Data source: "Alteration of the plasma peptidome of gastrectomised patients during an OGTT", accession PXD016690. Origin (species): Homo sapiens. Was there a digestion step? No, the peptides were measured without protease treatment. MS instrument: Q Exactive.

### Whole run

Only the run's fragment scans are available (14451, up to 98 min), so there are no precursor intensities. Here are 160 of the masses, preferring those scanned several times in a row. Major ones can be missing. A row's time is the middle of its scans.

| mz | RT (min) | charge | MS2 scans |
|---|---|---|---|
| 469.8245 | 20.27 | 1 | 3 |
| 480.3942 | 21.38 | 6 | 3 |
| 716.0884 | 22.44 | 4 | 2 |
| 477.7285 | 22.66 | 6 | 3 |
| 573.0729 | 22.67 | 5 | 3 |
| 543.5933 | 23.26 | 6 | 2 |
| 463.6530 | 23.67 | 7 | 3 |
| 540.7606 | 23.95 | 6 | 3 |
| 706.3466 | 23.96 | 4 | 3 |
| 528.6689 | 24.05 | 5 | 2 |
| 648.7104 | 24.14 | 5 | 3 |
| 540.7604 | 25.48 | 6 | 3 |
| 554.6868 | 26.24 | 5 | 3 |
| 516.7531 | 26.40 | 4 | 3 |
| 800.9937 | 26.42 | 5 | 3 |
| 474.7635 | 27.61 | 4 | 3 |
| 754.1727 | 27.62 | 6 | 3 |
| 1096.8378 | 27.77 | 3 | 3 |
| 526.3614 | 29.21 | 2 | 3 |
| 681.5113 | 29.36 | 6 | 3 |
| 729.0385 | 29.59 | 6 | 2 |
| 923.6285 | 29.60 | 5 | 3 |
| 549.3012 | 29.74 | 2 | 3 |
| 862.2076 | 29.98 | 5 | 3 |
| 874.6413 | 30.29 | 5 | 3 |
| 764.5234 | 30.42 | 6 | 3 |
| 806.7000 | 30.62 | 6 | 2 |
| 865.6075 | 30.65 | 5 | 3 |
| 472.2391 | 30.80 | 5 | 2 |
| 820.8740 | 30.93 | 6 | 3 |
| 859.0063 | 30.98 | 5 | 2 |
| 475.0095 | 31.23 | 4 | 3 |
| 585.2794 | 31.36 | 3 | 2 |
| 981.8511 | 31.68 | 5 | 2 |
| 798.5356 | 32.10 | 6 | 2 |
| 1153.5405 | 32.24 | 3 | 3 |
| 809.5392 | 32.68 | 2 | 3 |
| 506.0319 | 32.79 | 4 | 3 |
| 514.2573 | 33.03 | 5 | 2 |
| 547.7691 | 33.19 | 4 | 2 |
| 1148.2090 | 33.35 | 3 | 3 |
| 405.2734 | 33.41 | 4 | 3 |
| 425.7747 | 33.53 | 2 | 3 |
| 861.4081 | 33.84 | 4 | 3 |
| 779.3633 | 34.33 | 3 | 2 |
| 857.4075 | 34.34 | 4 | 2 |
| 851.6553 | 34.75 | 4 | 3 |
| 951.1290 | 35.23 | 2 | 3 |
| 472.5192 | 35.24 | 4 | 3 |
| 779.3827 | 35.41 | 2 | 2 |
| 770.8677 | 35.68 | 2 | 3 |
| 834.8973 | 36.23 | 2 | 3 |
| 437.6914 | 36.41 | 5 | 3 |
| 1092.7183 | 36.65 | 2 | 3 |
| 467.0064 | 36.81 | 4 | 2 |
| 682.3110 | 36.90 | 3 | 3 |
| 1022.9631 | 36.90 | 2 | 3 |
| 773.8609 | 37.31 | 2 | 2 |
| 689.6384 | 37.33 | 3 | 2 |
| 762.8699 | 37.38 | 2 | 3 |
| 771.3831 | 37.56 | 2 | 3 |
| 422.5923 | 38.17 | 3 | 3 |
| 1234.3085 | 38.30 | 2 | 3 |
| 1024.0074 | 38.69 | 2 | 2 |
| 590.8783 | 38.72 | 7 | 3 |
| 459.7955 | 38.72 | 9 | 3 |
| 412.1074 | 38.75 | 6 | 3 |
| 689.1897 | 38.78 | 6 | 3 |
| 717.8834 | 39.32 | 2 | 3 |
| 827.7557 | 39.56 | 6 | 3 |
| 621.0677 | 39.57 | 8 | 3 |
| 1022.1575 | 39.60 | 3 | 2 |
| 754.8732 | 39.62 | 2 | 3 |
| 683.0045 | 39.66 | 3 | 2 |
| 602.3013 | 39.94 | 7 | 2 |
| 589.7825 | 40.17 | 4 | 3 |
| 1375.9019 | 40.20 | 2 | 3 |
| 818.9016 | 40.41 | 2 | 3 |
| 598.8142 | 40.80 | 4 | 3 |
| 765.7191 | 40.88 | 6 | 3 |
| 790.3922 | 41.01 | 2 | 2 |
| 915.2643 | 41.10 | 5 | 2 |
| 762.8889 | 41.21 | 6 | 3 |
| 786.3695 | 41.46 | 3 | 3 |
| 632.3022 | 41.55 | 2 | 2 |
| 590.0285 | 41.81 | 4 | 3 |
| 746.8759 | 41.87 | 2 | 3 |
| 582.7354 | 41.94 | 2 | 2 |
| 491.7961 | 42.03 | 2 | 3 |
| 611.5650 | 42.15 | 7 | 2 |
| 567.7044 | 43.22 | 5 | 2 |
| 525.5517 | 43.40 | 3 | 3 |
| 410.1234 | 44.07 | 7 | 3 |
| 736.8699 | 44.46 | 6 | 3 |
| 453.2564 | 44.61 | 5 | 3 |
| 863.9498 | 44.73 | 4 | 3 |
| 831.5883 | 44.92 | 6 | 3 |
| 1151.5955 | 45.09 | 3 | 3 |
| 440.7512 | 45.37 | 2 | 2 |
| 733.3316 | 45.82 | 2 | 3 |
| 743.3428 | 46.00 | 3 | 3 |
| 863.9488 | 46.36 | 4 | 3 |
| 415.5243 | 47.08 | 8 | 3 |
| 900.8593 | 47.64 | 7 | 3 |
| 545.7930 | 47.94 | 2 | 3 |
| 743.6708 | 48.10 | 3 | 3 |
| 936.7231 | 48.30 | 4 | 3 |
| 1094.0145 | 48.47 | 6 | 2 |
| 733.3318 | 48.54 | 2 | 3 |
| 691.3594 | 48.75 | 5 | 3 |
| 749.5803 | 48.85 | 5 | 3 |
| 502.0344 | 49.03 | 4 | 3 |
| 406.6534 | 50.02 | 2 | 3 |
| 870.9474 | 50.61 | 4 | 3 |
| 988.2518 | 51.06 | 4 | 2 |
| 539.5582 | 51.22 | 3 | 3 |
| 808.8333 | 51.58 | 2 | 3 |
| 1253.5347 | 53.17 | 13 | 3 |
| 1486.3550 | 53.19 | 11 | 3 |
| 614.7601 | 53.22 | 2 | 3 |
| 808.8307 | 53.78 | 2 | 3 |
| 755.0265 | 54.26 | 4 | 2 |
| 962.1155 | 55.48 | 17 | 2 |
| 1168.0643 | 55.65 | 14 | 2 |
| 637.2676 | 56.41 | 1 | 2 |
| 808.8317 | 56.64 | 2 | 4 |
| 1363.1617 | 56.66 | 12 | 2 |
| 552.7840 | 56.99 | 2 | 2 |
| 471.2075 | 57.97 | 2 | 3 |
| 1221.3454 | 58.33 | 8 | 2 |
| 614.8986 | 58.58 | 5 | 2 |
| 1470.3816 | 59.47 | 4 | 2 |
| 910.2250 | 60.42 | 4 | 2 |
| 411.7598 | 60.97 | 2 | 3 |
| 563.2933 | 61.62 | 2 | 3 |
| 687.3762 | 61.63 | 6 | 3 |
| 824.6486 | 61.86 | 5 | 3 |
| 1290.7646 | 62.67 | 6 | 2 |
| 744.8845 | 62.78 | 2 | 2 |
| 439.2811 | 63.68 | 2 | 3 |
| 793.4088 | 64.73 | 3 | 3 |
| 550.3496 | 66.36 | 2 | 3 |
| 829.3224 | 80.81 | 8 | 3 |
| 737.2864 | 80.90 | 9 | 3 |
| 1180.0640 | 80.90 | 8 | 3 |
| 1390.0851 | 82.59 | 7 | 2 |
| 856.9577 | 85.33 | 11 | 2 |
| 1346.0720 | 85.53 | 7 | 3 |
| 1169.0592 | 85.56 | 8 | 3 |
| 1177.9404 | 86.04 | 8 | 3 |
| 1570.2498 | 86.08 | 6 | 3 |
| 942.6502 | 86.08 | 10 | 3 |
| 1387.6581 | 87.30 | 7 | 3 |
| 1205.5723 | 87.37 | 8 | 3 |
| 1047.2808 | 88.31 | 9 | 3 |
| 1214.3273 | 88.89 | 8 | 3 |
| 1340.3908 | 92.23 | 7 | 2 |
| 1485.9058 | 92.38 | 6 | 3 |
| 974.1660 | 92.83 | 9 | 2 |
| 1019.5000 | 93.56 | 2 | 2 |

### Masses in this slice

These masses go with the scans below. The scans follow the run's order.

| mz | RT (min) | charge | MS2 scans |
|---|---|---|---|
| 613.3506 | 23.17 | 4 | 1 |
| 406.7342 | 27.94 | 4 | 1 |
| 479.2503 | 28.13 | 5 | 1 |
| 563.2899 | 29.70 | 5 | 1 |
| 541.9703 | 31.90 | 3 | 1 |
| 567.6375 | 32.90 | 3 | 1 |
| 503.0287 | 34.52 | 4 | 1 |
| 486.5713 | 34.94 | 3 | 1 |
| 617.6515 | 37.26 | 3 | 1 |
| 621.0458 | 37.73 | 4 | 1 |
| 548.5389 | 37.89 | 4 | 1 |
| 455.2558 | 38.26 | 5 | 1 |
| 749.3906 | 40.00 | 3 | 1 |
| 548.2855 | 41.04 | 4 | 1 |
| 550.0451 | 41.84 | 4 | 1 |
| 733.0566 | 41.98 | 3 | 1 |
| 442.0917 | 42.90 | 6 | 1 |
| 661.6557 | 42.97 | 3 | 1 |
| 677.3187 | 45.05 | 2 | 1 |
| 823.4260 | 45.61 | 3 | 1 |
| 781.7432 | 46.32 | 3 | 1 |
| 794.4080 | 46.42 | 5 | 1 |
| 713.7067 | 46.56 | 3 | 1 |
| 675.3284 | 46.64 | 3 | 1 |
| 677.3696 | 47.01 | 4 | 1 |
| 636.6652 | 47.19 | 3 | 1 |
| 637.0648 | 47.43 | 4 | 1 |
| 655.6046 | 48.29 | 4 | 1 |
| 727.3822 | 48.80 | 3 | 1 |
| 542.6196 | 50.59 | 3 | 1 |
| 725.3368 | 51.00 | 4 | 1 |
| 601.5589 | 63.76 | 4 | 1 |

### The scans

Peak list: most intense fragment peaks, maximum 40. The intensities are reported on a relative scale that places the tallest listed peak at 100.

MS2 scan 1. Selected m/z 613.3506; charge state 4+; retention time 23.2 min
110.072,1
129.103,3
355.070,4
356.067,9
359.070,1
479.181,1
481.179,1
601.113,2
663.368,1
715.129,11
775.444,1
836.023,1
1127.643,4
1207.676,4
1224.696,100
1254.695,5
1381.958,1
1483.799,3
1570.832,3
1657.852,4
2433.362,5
Peptide call: KPKKPLTSSSAAPQRPISTQRTA 60%
Explained peaks: 663.368 (y12 2+); 1254.695 (y11); 1483.799 (y14); 1570.832 (y15); 1657.852 (y16)

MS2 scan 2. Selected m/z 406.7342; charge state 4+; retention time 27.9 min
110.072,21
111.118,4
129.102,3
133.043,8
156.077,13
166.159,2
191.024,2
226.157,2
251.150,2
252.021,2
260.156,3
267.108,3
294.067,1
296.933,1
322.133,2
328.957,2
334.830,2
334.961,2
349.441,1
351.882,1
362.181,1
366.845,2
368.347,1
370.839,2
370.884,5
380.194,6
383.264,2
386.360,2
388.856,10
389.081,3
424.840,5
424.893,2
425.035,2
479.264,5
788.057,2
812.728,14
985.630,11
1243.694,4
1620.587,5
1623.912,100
Peptide call: HEIVC[Carbamidomethyl]PKKLHILH 99%
Explained peaks: 110.072 (imm(H)); 133.043 (imm(C(cam))); 156.077 (y1); 251.150 (y2-H2O); 260.156 (y4 2+); 267.108 (b2); 362.181 (b3-H2O); 380.194 (b3); 479.264 (b4); 985.630 (y8); 1623.912 (precursor)

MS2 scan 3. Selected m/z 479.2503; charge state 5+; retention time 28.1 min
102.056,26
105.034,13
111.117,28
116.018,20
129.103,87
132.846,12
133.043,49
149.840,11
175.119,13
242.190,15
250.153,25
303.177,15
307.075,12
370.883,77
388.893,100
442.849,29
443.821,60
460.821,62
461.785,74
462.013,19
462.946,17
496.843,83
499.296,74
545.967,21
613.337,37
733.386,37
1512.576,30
Peptide call: KLPEC[Carbamidomethyl]EAVC[Carbamidomethyl]GKPKNPANPVQR 90%
Explained peaks: 102.056 (imm(E)); 133.043 (imm(C(cam))); 175.119 (y1); 242.190 (b2); 250.153 (y4 2+); 303.177 (y2); 499.296 (y4); 545.967 (y15 3+); 613.337 (y5); 733.386 (y13 2+)

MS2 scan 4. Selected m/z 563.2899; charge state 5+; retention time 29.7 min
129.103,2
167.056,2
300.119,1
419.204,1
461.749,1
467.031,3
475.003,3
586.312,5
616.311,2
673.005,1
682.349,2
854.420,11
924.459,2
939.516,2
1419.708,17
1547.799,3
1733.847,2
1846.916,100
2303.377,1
Peptide call: RDFDIYRLSNLM[Oxidation]TAKGWNLNQLQ 60%
Explained peaks: 419.204 (b3); 586.312 (y10 2+); 1419.708 (y12); 1733.847 (y15); 1846.916 (y16)

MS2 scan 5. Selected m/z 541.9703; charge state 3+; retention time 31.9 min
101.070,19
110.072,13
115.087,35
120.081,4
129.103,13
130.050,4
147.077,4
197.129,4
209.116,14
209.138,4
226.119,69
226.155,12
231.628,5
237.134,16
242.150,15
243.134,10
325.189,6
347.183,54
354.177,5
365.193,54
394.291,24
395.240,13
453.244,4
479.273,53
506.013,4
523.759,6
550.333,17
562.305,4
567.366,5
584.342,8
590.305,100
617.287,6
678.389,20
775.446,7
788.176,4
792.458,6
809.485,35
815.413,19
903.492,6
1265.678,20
Peptide call: HVQPQPQPKPQVQL 99%
Explained peaks: 101.070 (imm(Q)); 110.072 (imm(H)); 209.138 (a2); 226.119 (int. QP); 226.155 (int. PK); 231.628 (b4 2+); 237.134 (b2); 242.150 (y2-H2O); 243.134 (y2-NH3); 325.189 (int. VQP); 347.183 (b3-H2O); 354.177 (int. QPQ); 365.193 (b3); 453.244 (int. VQPQ); 550.333 (int. PKPQV); 562.305 (a5); 584.342 (y5); 590.305 (b5); 678.389 (int. PKPQVQ); 792.458 (y7-NH3); 809.485 (y7); 815.413 (b7); 1265.678 (b11)

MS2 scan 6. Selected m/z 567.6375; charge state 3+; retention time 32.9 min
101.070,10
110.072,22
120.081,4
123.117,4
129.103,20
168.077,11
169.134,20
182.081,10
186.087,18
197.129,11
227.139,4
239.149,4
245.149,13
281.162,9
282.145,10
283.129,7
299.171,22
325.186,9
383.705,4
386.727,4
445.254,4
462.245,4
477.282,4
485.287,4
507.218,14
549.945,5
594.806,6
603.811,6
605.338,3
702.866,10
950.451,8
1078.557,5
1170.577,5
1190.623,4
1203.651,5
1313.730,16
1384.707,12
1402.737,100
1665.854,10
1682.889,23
Peptide call: QGLPVQKTQTIHSTY 99%
Explained peaks: 101.070 (a1); 110.072 (imm(H)); 168.077 (b2-H2O); 169.134 (int. PV-CO); 182.081 (y1); 186.087 (b2); 197.129 (int. PV); 281.162 (b3-H2O); 282.145 (b3-NH3); 283.129 (y2); 299.171 (b3); 325.186 (int. PVQ); 477.282 (b5-H2O); 507.218 (y4); 594.806 (y10-H2O 2+); 603.811 (y10 2+); 605.338 (b6-H2O); 950.451 (y8); 1078.557 (y9); 1313.730 (b12-H2O); 1384.707 (y12-H2O); 1402.737 (y12)

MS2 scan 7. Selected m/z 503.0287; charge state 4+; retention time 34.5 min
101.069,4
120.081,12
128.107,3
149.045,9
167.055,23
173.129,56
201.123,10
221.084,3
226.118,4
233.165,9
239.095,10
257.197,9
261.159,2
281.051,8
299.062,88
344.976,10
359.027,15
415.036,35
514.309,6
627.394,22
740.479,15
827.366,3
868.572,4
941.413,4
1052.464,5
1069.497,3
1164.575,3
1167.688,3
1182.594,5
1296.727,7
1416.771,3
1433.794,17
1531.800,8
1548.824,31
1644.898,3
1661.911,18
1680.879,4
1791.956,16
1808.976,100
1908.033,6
Peptide call: TVFLDHENANKILNRPK 99%
Explained peaks: 120.081 (imm(F)); 173.129 (a2); 201.123 (b2); 233.165 (int. FL-CO); 261.159 (int. FL); 514.309 (y4); 627.394 (y5); 740.479 (y6); 868.572 (y7); 1167.688 (y10); 1296.727 (y11); 1416.771 (y12-NH3); 1433.794 (y12); 1531.800 (y13-NH3); 1548.824 (y13); 1661.911 (y14); 1791.956 (y15-NH3); 1808.976 (y15); 1908.033 (y16)

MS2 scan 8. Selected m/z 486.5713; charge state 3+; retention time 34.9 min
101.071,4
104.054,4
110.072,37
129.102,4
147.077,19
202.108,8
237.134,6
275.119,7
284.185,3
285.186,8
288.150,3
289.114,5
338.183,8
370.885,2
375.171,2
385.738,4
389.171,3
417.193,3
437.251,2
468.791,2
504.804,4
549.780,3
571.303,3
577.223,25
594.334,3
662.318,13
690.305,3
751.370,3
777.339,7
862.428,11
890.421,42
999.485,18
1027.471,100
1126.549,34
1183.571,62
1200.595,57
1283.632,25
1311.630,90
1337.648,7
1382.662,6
Peptide call: MREC[Carbamidomethyl]ISIHVGQAG 99%
Explained peaks: 101.071 (imm(Q)); 104.054 (imm(M)); 110.072 (imm(H)); 147.077 (y2); 237.134 (int. HV); 288.150 (b2); 289.114 (b4 2+); 338.183 (int. SIH); 389.171 (b6 2+); 417.193 (b3); 437.251 (int. SIHV); 577.223 (b4); 690.305 (b5); 751.370 (y8-NH3); 777.339 (b6); 862.428 (a7); 890.421 (b7); 999.485 (a8); 1027.471 (b8); 1126.549 (b9); 1183.571 (b10); 1283.632 (a11); 1311.630 (b11); 1382.662 (b12)

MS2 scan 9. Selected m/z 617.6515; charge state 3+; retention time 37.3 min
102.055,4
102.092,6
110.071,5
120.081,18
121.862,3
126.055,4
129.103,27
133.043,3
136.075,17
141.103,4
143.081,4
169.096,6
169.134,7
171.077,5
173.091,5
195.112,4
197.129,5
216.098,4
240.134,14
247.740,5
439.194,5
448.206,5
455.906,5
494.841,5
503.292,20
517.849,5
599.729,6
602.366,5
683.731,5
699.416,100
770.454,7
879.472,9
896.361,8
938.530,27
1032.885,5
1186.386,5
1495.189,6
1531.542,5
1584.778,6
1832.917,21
Peptide call: QSYGGYKEPAAPVSIQR 90%
Explained peaks: 102.055 (imm(E)); 136.075 (imm(Y)); 141.103 (int. PA-CO); 143.081 (int. AA); 169.096 (int. PA); 169.134 (int. PV-CO); 197.129 (int. PV); 216.098 (b2); 240.134 (int. PAA); 448.206 (b8-H2O 2+); 503.292 (y4); 602.366 (y5); 699.416 (y6); 770.454 (y7); 938.530 (y9)

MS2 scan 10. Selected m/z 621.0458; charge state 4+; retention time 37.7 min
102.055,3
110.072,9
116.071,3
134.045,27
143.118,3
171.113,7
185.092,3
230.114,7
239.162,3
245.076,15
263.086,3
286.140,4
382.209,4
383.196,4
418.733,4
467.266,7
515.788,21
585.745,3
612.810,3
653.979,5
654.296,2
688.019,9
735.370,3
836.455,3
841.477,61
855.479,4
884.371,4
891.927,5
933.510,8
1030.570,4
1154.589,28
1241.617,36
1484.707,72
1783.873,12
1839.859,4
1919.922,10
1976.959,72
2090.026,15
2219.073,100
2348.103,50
Peptide call: RSLDRNLPSDSQDLGQHGLEED 99%
Explained peaks: 102.055 (imm(E)); 110.072 (imm(H)); 134.045 (y1); 143.118 (int. LG-CO); 171.113 (int. LG); 185.092 (int. PS); 245.076 (y2-H2O); 263.086 (y2); 286.140 (int. DLG); 855.479 (b7); 884.371 (y8); 891.927 (b16 2+); 1154.589 (b10); 1241.617 (b11); 1484.707 (b13); 1919.922 (b17); 1976.959 (b18); 2090.026 (b19); 2219.073 (b20); 2348.103 (b21)

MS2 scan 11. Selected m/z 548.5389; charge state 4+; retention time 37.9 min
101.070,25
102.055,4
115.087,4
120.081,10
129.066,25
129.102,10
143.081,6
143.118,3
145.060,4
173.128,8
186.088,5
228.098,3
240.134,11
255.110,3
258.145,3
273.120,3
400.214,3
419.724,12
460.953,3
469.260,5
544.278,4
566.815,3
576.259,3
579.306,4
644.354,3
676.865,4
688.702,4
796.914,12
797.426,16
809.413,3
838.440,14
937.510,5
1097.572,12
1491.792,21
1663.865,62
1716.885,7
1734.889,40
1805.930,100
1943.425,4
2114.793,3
Peptide call: GAGSIAAATGFVKKDQLGKNEE 90%
Explained peaks: 101.070 (a2); 102.055 (imm(E)); 115.087 (int. AA-CO); 120.081 (imm(F)); 129.066 (b2); 143.081 (int. AA); 145.060 (int. GS); 186.088 (b3); 240.134 (int. GSI-H2O); 255.110 (b4-H2O); 258.145 (int. GSI); 273.120 (b4); 544.278 (precursor-NH3 4+); 576.259 (y5); 644.354 (y11 2+); 796.914 (y14 2+); 1491.792 (y13); 1663.865 (y15); 1716.885 (y16-H2O); 1734.889 (y16); 1805.930 (y17)

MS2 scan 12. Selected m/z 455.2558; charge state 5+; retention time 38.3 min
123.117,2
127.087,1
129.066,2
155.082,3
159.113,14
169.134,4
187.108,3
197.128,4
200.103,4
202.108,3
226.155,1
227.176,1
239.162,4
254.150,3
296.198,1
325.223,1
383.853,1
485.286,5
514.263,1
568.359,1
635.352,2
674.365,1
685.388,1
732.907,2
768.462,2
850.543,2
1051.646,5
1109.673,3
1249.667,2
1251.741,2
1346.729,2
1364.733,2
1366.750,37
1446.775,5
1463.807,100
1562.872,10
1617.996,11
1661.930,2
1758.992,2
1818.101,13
Peptide call: SVGAAAGPVVPPC[Carbamidomethyl]PGRIRHFKV 90%
Explained peaks: 127.087 (int. GP-CO); 129.066 (int. GA); 155.082 (int. GP); 159.113 (a2); 187.108 (b2); 197.128 (y3 2+); 200.103 (int. GAA); 254.150 (int. GPV); 296.198 (int. PVV); 514.263 (b7); 635.352 (y10 2+); 1109.673 (y9); 1366.750 (y11); 1446.775 (y12-NH3); 1463.807 (y12); 1562.872 (y13); 1661.930 (y14); 1758.992 (y15)

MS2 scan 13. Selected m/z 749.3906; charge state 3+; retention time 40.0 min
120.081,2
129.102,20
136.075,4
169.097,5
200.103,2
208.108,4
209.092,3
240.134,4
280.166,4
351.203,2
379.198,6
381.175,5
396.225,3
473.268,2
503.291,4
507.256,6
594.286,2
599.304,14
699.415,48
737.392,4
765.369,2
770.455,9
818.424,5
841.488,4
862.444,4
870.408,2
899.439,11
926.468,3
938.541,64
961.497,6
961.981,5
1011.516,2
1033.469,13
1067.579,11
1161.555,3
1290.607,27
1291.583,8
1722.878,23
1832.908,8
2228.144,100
Compared with scan 9, the neutral mass is about 395.22 Da heavier. Recurring here: that scan's y4, y6, y7 and y9.
Peptide call: QPVAQSYGGYKEPAAPVSIQR 99%
Explained peaks: 136.075 (imm(Y)); 169.097 (int. PA); 200.103 (int. AQ); 208.108 (b2-H2O); 209.092 (b2-NH3); 240.134 (int. PAA); 379.198 (b4-NH3); 396.225 (b4); 503.291 (y4); 507.256 (b5-NH3); 594.286 (b6-NH3); 699.415 (y6); 765.369 (b15-H2O 2+); 770.455 (y7); 818.424 (y15 2+); 841.488 (y8); 870.408 (b9-H2O); 938.541 (y9); 961.497 (y18 2+); 1033.469 (b10-H2O); 1067.579 (y10); 1161.555 (b11-H2O); 1290.607 (b12-H2O); 1291.583 (b12-NH3); 1722.878 (y16); 1832.908 (y17-H2O)

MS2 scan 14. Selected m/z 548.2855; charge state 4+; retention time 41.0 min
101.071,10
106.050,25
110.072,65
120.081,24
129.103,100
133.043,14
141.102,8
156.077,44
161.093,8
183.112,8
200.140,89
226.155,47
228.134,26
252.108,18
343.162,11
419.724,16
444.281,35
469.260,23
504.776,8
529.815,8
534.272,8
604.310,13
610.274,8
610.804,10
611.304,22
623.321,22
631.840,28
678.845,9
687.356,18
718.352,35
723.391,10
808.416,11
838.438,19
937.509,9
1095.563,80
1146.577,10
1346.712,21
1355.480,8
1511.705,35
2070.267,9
Peptide call: NIDVKKMTVTDQVNC[Carbamidomethyl]PKLS 90%
Explained peaks: 101.071 (imm(Q)); 106.050 (y1); 133.043 (imm(C(cam))); 200.140 (a2); 228.134 (b2); 343.162 (b3); 444.281 (y4); 604.310 (y5); 623.321 (b11 2+); 678.845 (b12-NH3 2+); 687.356 (b12 2+); 718.352 (y6); 1095.563 (precursor 2+)

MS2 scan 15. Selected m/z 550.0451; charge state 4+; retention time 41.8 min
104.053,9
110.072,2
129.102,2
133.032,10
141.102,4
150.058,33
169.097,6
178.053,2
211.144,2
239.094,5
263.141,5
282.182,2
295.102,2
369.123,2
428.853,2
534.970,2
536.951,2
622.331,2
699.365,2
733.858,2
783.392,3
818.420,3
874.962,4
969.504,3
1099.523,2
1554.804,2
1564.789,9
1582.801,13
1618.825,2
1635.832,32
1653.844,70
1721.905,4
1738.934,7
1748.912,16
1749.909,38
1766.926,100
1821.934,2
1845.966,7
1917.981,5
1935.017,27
Peptide call: QQYNRVGKVEHGSVALPAIM 90%
Explained peaks: 104.053 (imm(M)); 110.072 (imm(H)); 141.102 (int. PA-CO); 150.058 (y1); 169.097 (int. PA); 211.144 (int. LP); 263.141 (y2); 282.182 (int. ALP); 733.858 (b13-NH3 2+); 783.392 (b14-NH3 2+); 818.420 (b15-H2O 2+); 874.962 (b16-H2O 2+); 1554.804 (a14); 1564.789 (b14-H2O); 1582.801 (b14); 1635.832 (b15-H2O); 1653.844 (b15); 1738.934 (a16); 1748.912 (b16-H2O); 1749.909 (b16-NH3); 1766.926 (b16); 1845.966 (b17-H2O); 1917.981 (b18-NH3); 1935.017 (b18)

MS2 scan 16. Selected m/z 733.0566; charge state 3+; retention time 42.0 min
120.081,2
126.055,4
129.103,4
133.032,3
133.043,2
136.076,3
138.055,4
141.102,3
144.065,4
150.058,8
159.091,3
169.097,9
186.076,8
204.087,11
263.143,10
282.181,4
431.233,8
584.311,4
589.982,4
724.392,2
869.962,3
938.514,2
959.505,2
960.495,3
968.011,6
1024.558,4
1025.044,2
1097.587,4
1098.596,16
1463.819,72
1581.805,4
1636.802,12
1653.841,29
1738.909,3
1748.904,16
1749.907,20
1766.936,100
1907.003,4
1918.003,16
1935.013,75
The same neutral mass as scan 15, in a different charge state and at about the same time. The peaks in common include scan 15's b15, b16, b18, y1 and y2.
Peptide call: QQYNRVGKVEHGSVALPAIM 60%
Explained peaks: 136.076 (imm(Y)); 141.102 (int. PA-CO); 150.058 (y1); 169.097 (int. PA); 263.143 (y2); 282.181 (int. ALP); 431.233 (y4); 959.505 (b18-NH3 2+); 968.011 (b18 2+); 1024.558 (b19 2+); 1636.802 (b15-NH3); 1653.841 (b15); 1748.904 (b16-H2O); 1749.907 (b16-NH3); 1766.936 (b16); 1918.003 (b18-NH3); 1935.013 (b18)

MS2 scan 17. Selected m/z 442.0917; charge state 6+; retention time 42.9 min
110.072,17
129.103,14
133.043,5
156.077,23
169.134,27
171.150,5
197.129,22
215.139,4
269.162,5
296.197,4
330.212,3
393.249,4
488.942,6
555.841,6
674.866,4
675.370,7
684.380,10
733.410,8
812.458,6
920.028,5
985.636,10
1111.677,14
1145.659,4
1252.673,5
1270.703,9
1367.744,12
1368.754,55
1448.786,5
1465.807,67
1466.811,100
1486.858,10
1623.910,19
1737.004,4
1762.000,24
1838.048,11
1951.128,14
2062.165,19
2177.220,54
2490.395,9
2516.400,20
Peptide call: IKQTPELTLHEIVC[Carbamidomethyl]PKKLHILH 90%
Explained peaks: 110.072 (imm(H)); 133.043 (imm(C(cam))); 156.077 (y1); 269.162 (y2); 812.458 (y13 2+); 985.636 (y8); 1145.659 (y9); 1486.858 (y12); 1623.910 (y13); 1737.004 (y14); 1838.048 (y15); 1951.128 (y16); 2062.165 (y17-H2O); 2177.220 (y18); 2516.400 (y21-H2O)

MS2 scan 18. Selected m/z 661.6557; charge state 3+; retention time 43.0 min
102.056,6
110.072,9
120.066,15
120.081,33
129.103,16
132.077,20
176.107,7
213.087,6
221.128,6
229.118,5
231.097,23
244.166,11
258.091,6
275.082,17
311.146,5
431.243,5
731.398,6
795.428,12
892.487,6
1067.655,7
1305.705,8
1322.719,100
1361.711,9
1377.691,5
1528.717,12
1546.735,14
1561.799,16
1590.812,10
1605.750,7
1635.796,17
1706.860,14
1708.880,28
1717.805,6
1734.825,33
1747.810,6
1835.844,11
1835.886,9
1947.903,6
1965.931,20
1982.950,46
Peptide call: NC[Carbamidomethyl]FAIRHFENKFAVET 90%
Explained peaks: 102.056 (y1-H2O); 110.072 (imm(H)); 120.066 (y1); 120.081 (imm(F)); 231.097 (y2-H2O); 275.082 (b2); 1377.691 (y11); 1546.735 (b12-H2O); 1561.799 (y13); 1635.796 (b13); 1706.860 (a14); 1708.880 (y14); 1717.805 (b14-NH3); 1734.825 (b14); 1982.950 (precursor)

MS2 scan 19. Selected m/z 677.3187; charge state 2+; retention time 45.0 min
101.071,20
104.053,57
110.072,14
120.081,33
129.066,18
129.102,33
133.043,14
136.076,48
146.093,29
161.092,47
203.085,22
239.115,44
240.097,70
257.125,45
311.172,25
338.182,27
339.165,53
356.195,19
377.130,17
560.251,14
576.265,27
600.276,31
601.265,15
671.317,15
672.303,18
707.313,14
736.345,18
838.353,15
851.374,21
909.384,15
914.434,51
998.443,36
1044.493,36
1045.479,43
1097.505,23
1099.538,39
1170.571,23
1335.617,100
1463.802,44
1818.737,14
Peptide call: QQVFDAKNMMAA 90%
Explained peaks: 101.071 (a1); 104.053 (imm(M)); 120.081 (imm(F)); 161.092 (y2); 203.085 (int. MA); 239.115 (b2-H2O); 240.097 (b2-NH3); 257.125 (b2); 338.182 (b3-H2O); 339.165 (b3-NH3); 356.195 (b3); 377.130 (int. NMM); 600.276 (b5-H2O); 601.265 (b5-NH3); 671.317 (b6-H2O); 672.303 (b6-NH3); 736.345 (y7); 851.374 (y8); 914.434 (b8-NH3); 998.443 (y9); 1044.493 (b9-H2O); 1045.479 (b9-NH3); 1097.505 (y10)

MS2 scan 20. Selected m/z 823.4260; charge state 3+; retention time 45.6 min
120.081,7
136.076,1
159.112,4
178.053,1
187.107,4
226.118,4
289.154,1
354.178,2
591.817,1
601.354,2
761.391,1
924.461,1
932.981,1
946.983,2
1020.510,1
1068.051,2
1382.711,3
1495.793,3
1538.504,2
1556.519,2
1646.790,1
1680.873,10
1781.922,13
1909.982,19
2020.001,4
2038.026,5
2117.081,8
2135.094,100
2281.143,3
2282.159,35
Peptide call: SVFPQQTGQLAELQPQDRAGARA 90%
Explained peaks: 120.081 (imm(F)); 159.112 (a2); 187.107 (b2); 226.118 (int. PQ); 354.178 (int. PQQ); 591.817 (y11 2+); 601.354 (y6); 761.391 (y21 3+); 924.461 (y9-NH3); 946.983 (y18-NH3 2+); 1068.051 (y20 2+); 1382.711 (y13); 1495.793 (y14); 1680.873 (y16); 1781.922 (y17); 1909.982 (y18); 2038.026 (y19); 2117.081 (y20-H2O); 2135.094 (y20); 2282.159 (y21)

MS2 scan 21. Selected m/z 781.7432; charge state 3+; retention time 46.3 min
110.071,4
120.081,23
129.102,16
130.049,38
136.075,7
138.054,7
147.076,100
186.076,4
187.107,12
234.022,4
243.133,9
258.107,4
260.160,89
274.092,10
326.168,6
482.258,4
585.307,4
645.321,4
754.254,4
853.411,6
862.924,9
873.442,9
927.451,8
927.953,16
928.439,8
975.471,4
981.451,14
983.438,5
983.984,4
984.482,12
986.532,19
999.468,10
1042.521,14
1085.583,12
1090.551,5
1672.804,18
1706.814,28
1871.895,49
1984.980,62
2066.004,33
Peptide call: QEKQELNEPPKQSTSFLVLQ 90%
Explained peaks: 120.081 (imm(F)); 130.049 (y1-NH3); 147.076 (y1); 243.133 (y2-NH3); 258.107 (b2); 260.160 (y2); 853.411 (b7-NH3); 862.924 (b15 2+); 927.451 (b16-H2O 2+); 927.953 (b16-NH3 2+); 981.451 (b8-H2O); 983.984 (b17-H2O 2+); 984.482 (b17-NH3 2+); 999.468 (b8); 1042.521 (b18 2+); 1090.551 (b19-NH3 2+); 1706.814 (b15-H2O); 1871.895 (b16); 1984.980 (b17); 2066.004 (b18-H2O)

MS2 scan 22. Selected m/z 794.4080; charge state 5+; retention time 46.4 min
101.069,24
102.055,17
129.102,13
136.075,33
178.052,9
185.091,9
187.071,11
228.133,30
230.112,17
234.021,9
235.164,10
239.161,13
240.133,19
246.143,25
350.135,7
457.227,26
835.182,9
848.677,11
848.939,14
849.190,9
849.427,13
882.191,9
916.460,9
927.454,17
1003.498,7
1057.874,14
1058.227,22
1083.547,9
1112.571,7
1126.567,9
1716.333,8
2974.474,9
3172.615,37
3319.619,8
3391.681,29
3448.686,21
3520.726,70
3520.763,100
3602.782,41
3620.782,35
Peptide call: no confident match

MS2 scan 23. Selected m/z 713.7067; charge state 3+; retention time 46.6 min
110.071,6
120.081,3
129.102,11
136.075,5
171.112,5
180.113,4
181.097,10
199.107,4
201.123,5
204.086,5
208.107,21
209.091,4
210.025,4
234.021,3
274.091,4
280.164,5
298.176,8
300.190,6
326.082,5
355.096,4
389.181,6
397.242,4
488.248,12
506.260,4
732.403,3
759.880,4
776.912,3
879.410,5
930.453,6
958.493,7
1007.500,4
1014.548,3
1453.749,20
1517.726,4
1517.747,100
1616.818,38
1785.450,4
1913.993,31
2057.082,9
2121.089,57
Peptide call: QPPTVVPGGDLAKVQRAVC[Carbamidomethyl]M[Oxidation] 90%
Explained peaks: 171.112 (int. AV); 181.097 (int. PT-H2O); 199.107 (int. PT); 201.123 (int. TV); 208.107 (b2-H2O); 209.091 (b2-NH3); 280.164 (int. PTV-H2O); 298.176 (int. PTV); 300.190 (int. TVV); 326.082 (y2); 397.242 (int. PTVV); 506.260 (b5-NH3); 879.410 (y7); 930.453 (b10-H2O); 1007.500 (y8); 1014.548 (y9-CH4SO); 1453.749 (y14-CH4SO); 1517.747 (y14); 1616.818 (y15); 1913.993 (y18)

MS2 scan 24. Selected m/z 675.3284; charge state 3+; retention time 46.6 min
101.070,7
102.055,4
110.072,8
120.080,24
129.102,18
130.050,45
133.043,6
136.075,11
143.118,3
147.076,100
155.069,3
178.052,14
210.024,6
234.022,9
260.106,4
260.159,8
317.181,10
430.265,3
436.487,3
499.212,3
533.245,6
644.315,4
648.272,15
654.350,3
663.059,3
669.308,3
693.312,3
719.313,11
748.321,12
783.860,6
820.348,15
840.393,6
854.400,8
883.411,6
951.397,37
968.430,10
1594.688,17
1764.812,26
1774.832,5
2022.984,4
Peptide call: RNFDDATMKAGQC[Carbamidomethyl]VIGLQ 99%
Explained peaks: 101.070 (imm(Q)); 120.080 (imm(F)); 130.050 (y1-NH3); 133.043 (imm(C(cam))); 147.076 (y1); 260.106 (int. C[Carbamidomethyl]V); 260.159 (y2); 317.181 (y3); 430.265 (y4); 533.245 (b4); 648.272 (b5); 719.313 (b6); 748.321 (b13 2+); 820.348 (b7); 854.400 (b15 2+); 951.397 (b8); 1764.812 (b16)

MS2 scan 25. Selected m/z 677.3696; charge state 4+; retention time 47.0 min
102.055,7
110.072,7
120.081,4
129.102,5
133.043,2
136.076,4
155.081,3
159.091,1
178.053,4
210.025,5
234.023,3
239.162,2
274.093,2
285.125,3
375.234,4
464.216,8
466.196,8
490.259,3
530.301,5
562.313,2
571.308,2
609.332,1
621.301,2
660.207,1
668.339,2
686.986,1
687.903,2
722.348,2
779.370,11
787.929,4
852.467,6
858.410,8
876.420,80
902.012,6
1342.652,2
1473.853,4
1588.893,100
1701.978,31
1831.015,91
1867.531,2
Peptide call: AYGRKYVPRAVLVDLEPGTMDSIR 90%
Explained peaks: 102.055 (imm(E)); 136.076 (imm(Y)); 155.081 (int. PG); 375.234 (y3); 490.259 (y4); 530.301 (b14 3+); 621.301 (y5); 687.903 (b12 2+); 722.348 (y6); 779.370 (y7); 858.410 (y8-H2O); 876.420 (y8); 1473.853 (b13); 1588.893 (b14); 1701.978 (b15); 1831.015 (b16)

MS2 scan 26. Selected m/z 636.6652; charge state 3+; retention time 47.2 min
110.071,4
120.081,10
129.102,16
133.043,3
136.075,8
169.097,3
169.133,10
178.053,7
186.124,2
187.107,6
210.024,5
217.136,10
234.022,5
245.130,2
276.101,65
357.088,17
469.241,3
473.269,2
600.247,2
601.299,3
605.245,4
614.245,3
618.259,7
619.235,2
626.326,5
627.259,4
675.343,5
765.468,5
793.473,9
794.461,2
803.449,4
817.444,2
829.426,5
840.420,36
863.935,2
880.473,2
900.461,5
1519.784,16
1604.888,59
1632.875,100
Peptide call: DVSRPAVDPAANRLGLPC[Carbamidomethyl] 90%
Explained peaks: 133.043 (imm(C(cam))); 169.097 (int. PA); 187.107 (a2); 276.101 (y2); 469.241 (b9 2+); 626.326 (b6); 675.343 (b13 2+); 829.426 (y7); 840.420 (b8); 900.461 (y8); 1519.784 (b15); 1604.888 (a16); 1632.875 (b16)

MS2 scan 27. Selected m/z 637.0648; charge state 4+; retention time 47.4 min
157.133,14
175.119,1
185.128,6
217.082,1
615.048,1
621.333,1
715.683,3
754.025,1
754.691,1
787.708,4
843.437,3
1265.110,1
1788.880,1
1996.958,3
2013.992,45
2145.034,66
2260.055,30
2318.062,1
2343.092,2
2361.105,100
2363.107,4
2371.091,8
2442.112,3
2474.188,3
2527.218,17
Peptide call: ALTDMPQMRMELERPGGNEITR 90%
Explained peaks: 157.133 (a2); 175.119 (y1); 185.128 (b2); 217.082 (int. TD); 621.333 (y11 2+); 715.683 (y18 3+); 754.025 (y19 3+); 787.708 (y20 3+); 843.437 (y8); 1788.880 (y15); 1996.958 (y17-NH3); 2013.992 (y17); 2145.034 (y18); 2260.055 (y19); 2343.092 (y20-H2O); 2361.105 (y20); 2474.188 (y21)

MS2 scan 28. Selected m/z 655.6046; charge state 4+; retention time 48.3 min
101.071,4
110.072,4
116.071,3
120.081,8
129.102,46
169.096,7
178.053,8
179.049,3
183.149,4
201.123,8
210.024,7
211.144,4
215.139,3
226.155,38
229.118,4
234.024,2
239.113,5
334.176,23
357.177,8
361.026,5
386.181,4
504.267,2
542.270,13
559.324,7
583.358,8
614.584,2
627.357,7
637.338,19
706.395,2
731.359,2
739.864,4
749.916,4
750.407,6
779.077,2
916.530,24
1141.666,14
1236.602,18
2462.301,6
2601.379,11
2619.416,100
Peptide call: GVKGKFMSASQDLEPKPLFPKPAF 90%
Explained peaks: 101.071 (imm(Q)); 120.081 (imm(F)); 129.102 (a2); 334.176 (y3); 357.177 (int. QDL); 559.324 (y5); 583.358 (int. PKPLF); 706.395 (y6); 731.359 (b14-NH3 2+); 739.864 (b14 2+); 749.916 (y13 2+); 779.077 (y21 3+); 916.530 (y8); 1141.666 (y10); 1236.602 (b12); 2619.416 (precursor)

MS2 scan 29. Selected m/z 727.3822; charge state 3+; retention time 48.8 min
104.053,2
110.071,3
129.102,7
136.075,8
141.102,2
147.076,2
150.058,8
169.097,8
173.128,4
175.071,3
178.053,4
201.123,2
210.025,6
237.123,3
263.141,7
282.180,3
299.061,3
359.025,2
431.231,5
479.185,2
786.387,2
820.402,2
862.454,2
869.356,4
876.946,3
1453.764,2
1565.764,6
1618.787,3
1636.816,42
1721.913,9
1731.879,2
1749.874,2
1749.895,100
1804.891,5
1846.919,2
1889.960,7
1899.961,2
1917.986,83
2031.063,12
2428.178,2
Against scan 15, the neutral mass is about 17.03 Da lighter. The peaks in common include that scan's y1 and y2. Moved by the same mass: that scan's b14 to 1565.764, b15 to 1636.816, b16 to 1749.895, b18 to 1917.986.
Peptide call: [Gln->pyro-Glu]-QQYNRVGKVEHGSVALPAIM 90%
Explained peaks: 104.053 (imm(M)); 110.071 (imm(H)); 136.075 (imm(Y)); 141.102 (int. PA-CO); 150.058 (y1); 169.097 (int. PA); 263.141 (y2); 282.180 (int. ALP); 431.231 (y4); 1565.764 (b14); 1618.787 (b15-H2O); 1636.816 (b15); 1731.879 (b16-H2O); 1749.895 (b16); 1899.961 (b18-H2O); 1917.986 (b18); 2031.063 (b19)

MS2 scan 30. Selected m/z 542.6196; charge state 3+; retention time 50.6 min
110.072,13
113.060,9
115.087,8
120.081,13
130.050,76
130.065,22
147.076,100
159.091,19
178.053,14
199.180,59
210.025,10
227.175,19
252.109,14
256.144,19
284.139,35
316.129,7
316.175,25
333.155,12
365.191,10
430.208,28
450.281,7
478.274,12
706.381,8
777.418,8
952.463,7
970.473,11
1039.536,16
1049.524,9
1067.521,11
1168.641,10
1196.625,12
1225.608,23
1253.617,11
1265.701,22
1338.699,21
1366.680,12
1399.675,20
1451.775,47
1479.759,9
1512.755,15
Peptide call: ILGGHLDAKGSFPWQ 99%
Explained peaks: 110.072 (imm(H)); 120.081 (imm(F)); 130.050 (y1-NH3); 147.076 (y1); 159.091 (imm(W)); 199.180 (a2); 227.175 (b2); 252.109 (int. GGH); 256.144 (int. PW-CO); 284.139 (int. PW); 316.129 (y2-NH3); 333.155 (y2); 365.191 (int. LGGH); 430.208 (y3); 450.281 (a5); 478.274 (b5); 706.381 (b7); 777.418 (b8); 1168.641 (a12); 1196.625 (b12); 1399.675 (y13); 1451.775 (a14); 1479.759 (b14); 1512.755 (y14)

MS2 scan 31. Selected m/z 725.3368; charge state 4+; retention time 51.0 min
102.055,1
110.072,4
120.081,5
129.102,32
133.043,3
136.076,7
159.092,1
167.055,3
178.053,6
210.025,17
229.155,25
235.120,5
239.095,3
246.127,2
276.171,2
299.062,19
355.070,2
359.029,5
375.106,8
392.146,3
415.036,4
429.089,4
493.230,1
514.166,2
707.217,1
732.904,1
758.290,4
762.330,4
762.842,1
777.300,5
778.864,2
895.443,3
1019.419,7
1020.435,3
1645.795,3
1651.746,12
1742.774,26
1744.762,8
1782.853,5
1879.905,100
Peptide call: LEKC[Carbamidomethyl]C[Carbamidomethyl]AAADPHEC[Carbamidomethyl]YAKVFDEFKPL 90%
Explained peaks: 102.055 (imm(E)); 110.072 (imm(H)); 120.081 (imm(F)); 133.043 (imm(C(cam))); 136.076 (imm(Y)); 229.155 (y2); 235.120 (int. PH); 276.171 (int. FK); 392.146 (int. FDE); 758.290 (int. PHEC[Carbamidomethyl]YA); 762.330 (b6); 1645.795 (y13); 1782.853 (y14); 1879.905 (y15)

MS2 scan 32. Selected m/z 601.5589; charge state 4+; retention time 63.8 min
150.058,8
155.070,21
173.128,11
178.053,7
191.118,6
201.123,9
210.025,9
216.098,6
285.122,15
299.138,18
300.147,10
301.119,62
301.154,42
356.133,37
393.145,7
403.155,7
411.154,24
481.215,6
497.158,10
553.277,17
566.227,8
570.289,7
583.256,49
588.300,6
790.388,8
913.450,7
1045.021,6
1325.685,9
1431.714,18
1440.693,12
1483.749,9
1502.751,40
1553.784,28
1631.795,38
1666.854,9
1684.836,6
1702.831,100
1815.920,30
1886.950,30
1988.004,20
Peptide call: LSNTTAIAEAWARLDHKFDLM 99%
Explained peaks: 150.058 (y1); 173.128 (a2); 201.123 (b2); 216.098 (int. NT); 570.289 (b6-H2O); 588.300 (b6); 790.388 (y6); 1045.021 (y18 2+); 1431.714 (y11); 1502.751 (y12); 1631.795 (y13); 1684.836 (y14-H2O); 1702.831 (y14); 1815.920 (y15); 1886.950 (y16); 1988.004 (y17)

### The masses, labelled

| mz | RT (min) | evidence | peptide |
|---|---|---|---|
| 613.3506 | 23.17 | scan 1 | KPKKPLTSSSAAPQRPISTQRTA (uncertain) |
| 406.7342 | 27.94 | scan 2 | HEIVC[Carbamidomethyl]PKKLHILH |
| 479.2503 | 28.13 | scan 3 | KLPEC[Carbamidomethyl]EAVC[Carbamidomethyl]GKPKNPANPVQR |
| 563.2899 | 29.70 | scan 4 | RDFDIYRLSNLM[Oxidation]TAKGWNLNQLQ (uncertain) |
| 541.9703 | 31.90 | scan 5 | HVQPQPQPKPQVQL |
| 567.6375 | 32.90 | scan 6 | QGLPVQKTQTIHSTY |
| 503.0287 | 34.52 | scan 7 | TVFLDHENANKILNRPK |
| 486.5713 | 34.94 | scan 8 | MREC[Carbamidomethyl]ISIHVGQAG |
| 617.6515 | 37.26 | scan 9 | QSYGGYKEPAAPVSIQR |
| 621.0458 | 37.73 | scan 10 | RSLDRNLPSDSQDLGQHGLEED |
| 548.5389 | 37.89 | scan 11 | GAGSIAAATGFVKKDQLGKNEE |
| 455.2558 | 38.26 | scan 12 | SVGAAAGPVVPPC[Carbamidomethyl]PGRIRHFKV |
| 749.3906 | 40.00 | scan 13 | QPVAQSYGGYKEPAAPVSIQR |
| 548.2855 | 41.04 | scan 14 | NIDVKKMTVTDQVNC[Carbamidomethyl]PKLS |
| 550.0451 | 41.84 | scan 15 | QQYNRVGKVEHGSVALPAIM |
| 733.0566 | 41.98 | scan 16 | QQYNRVGKVEHGSVALPAIM (uncertain) |
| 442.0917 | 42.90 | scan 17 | IKQTPELTLHEIVC[Carbamidomethyl]PKKLHILH |
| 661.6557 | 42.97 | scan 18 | NC[Carbamidomethyl]FAIRHFENKFAVET |
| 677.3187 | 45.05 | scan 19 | QQVFDAKNMMAA |
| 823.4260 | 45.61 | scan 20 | SVFPQQTGQLAELQPQDRAGARA |
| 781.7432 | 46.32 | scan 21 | QEKQELNEPPKQSTSFLVLQ |
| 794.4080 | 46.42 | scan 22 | not assigned |
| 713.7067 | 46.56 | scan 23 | QPPTVVPGGDLAKVQRAVC[Carbamidomethyl]M[Oxidation] |
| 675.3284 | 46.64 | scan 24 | RNFDDATMKAGQC[Carbamidomethyl]VIGLQ |
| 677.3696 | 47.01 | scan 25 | AYGRKYVPRAVLVDLEPGTMDSIR |
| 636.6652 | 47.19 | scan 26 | DVSRPAVDPAANRLGLPC[Carbamidomethyl] |
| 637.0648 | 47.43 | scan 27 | ALTDMPQMRMELERPGGNEITR |
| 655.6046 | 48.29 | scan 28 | GVKGKFMSASQDLEPKPLFPKPAF |
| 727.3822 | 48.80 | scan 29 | [Gln->pyro-Glu]-QQYNRVGKVEHGSVALPAIM |
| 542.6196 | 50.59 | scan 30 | ILGGHLDAKGSFPWQ |
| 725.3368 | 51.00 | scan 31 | LEKC[Carbamidomethyl]C[Carbamidomethyl]AAADPHEC[Carbamidomethyl]YAKVFDEFKPL |
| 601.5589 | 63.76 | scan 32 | LSNTTAIAEAWARLDHKFDLM |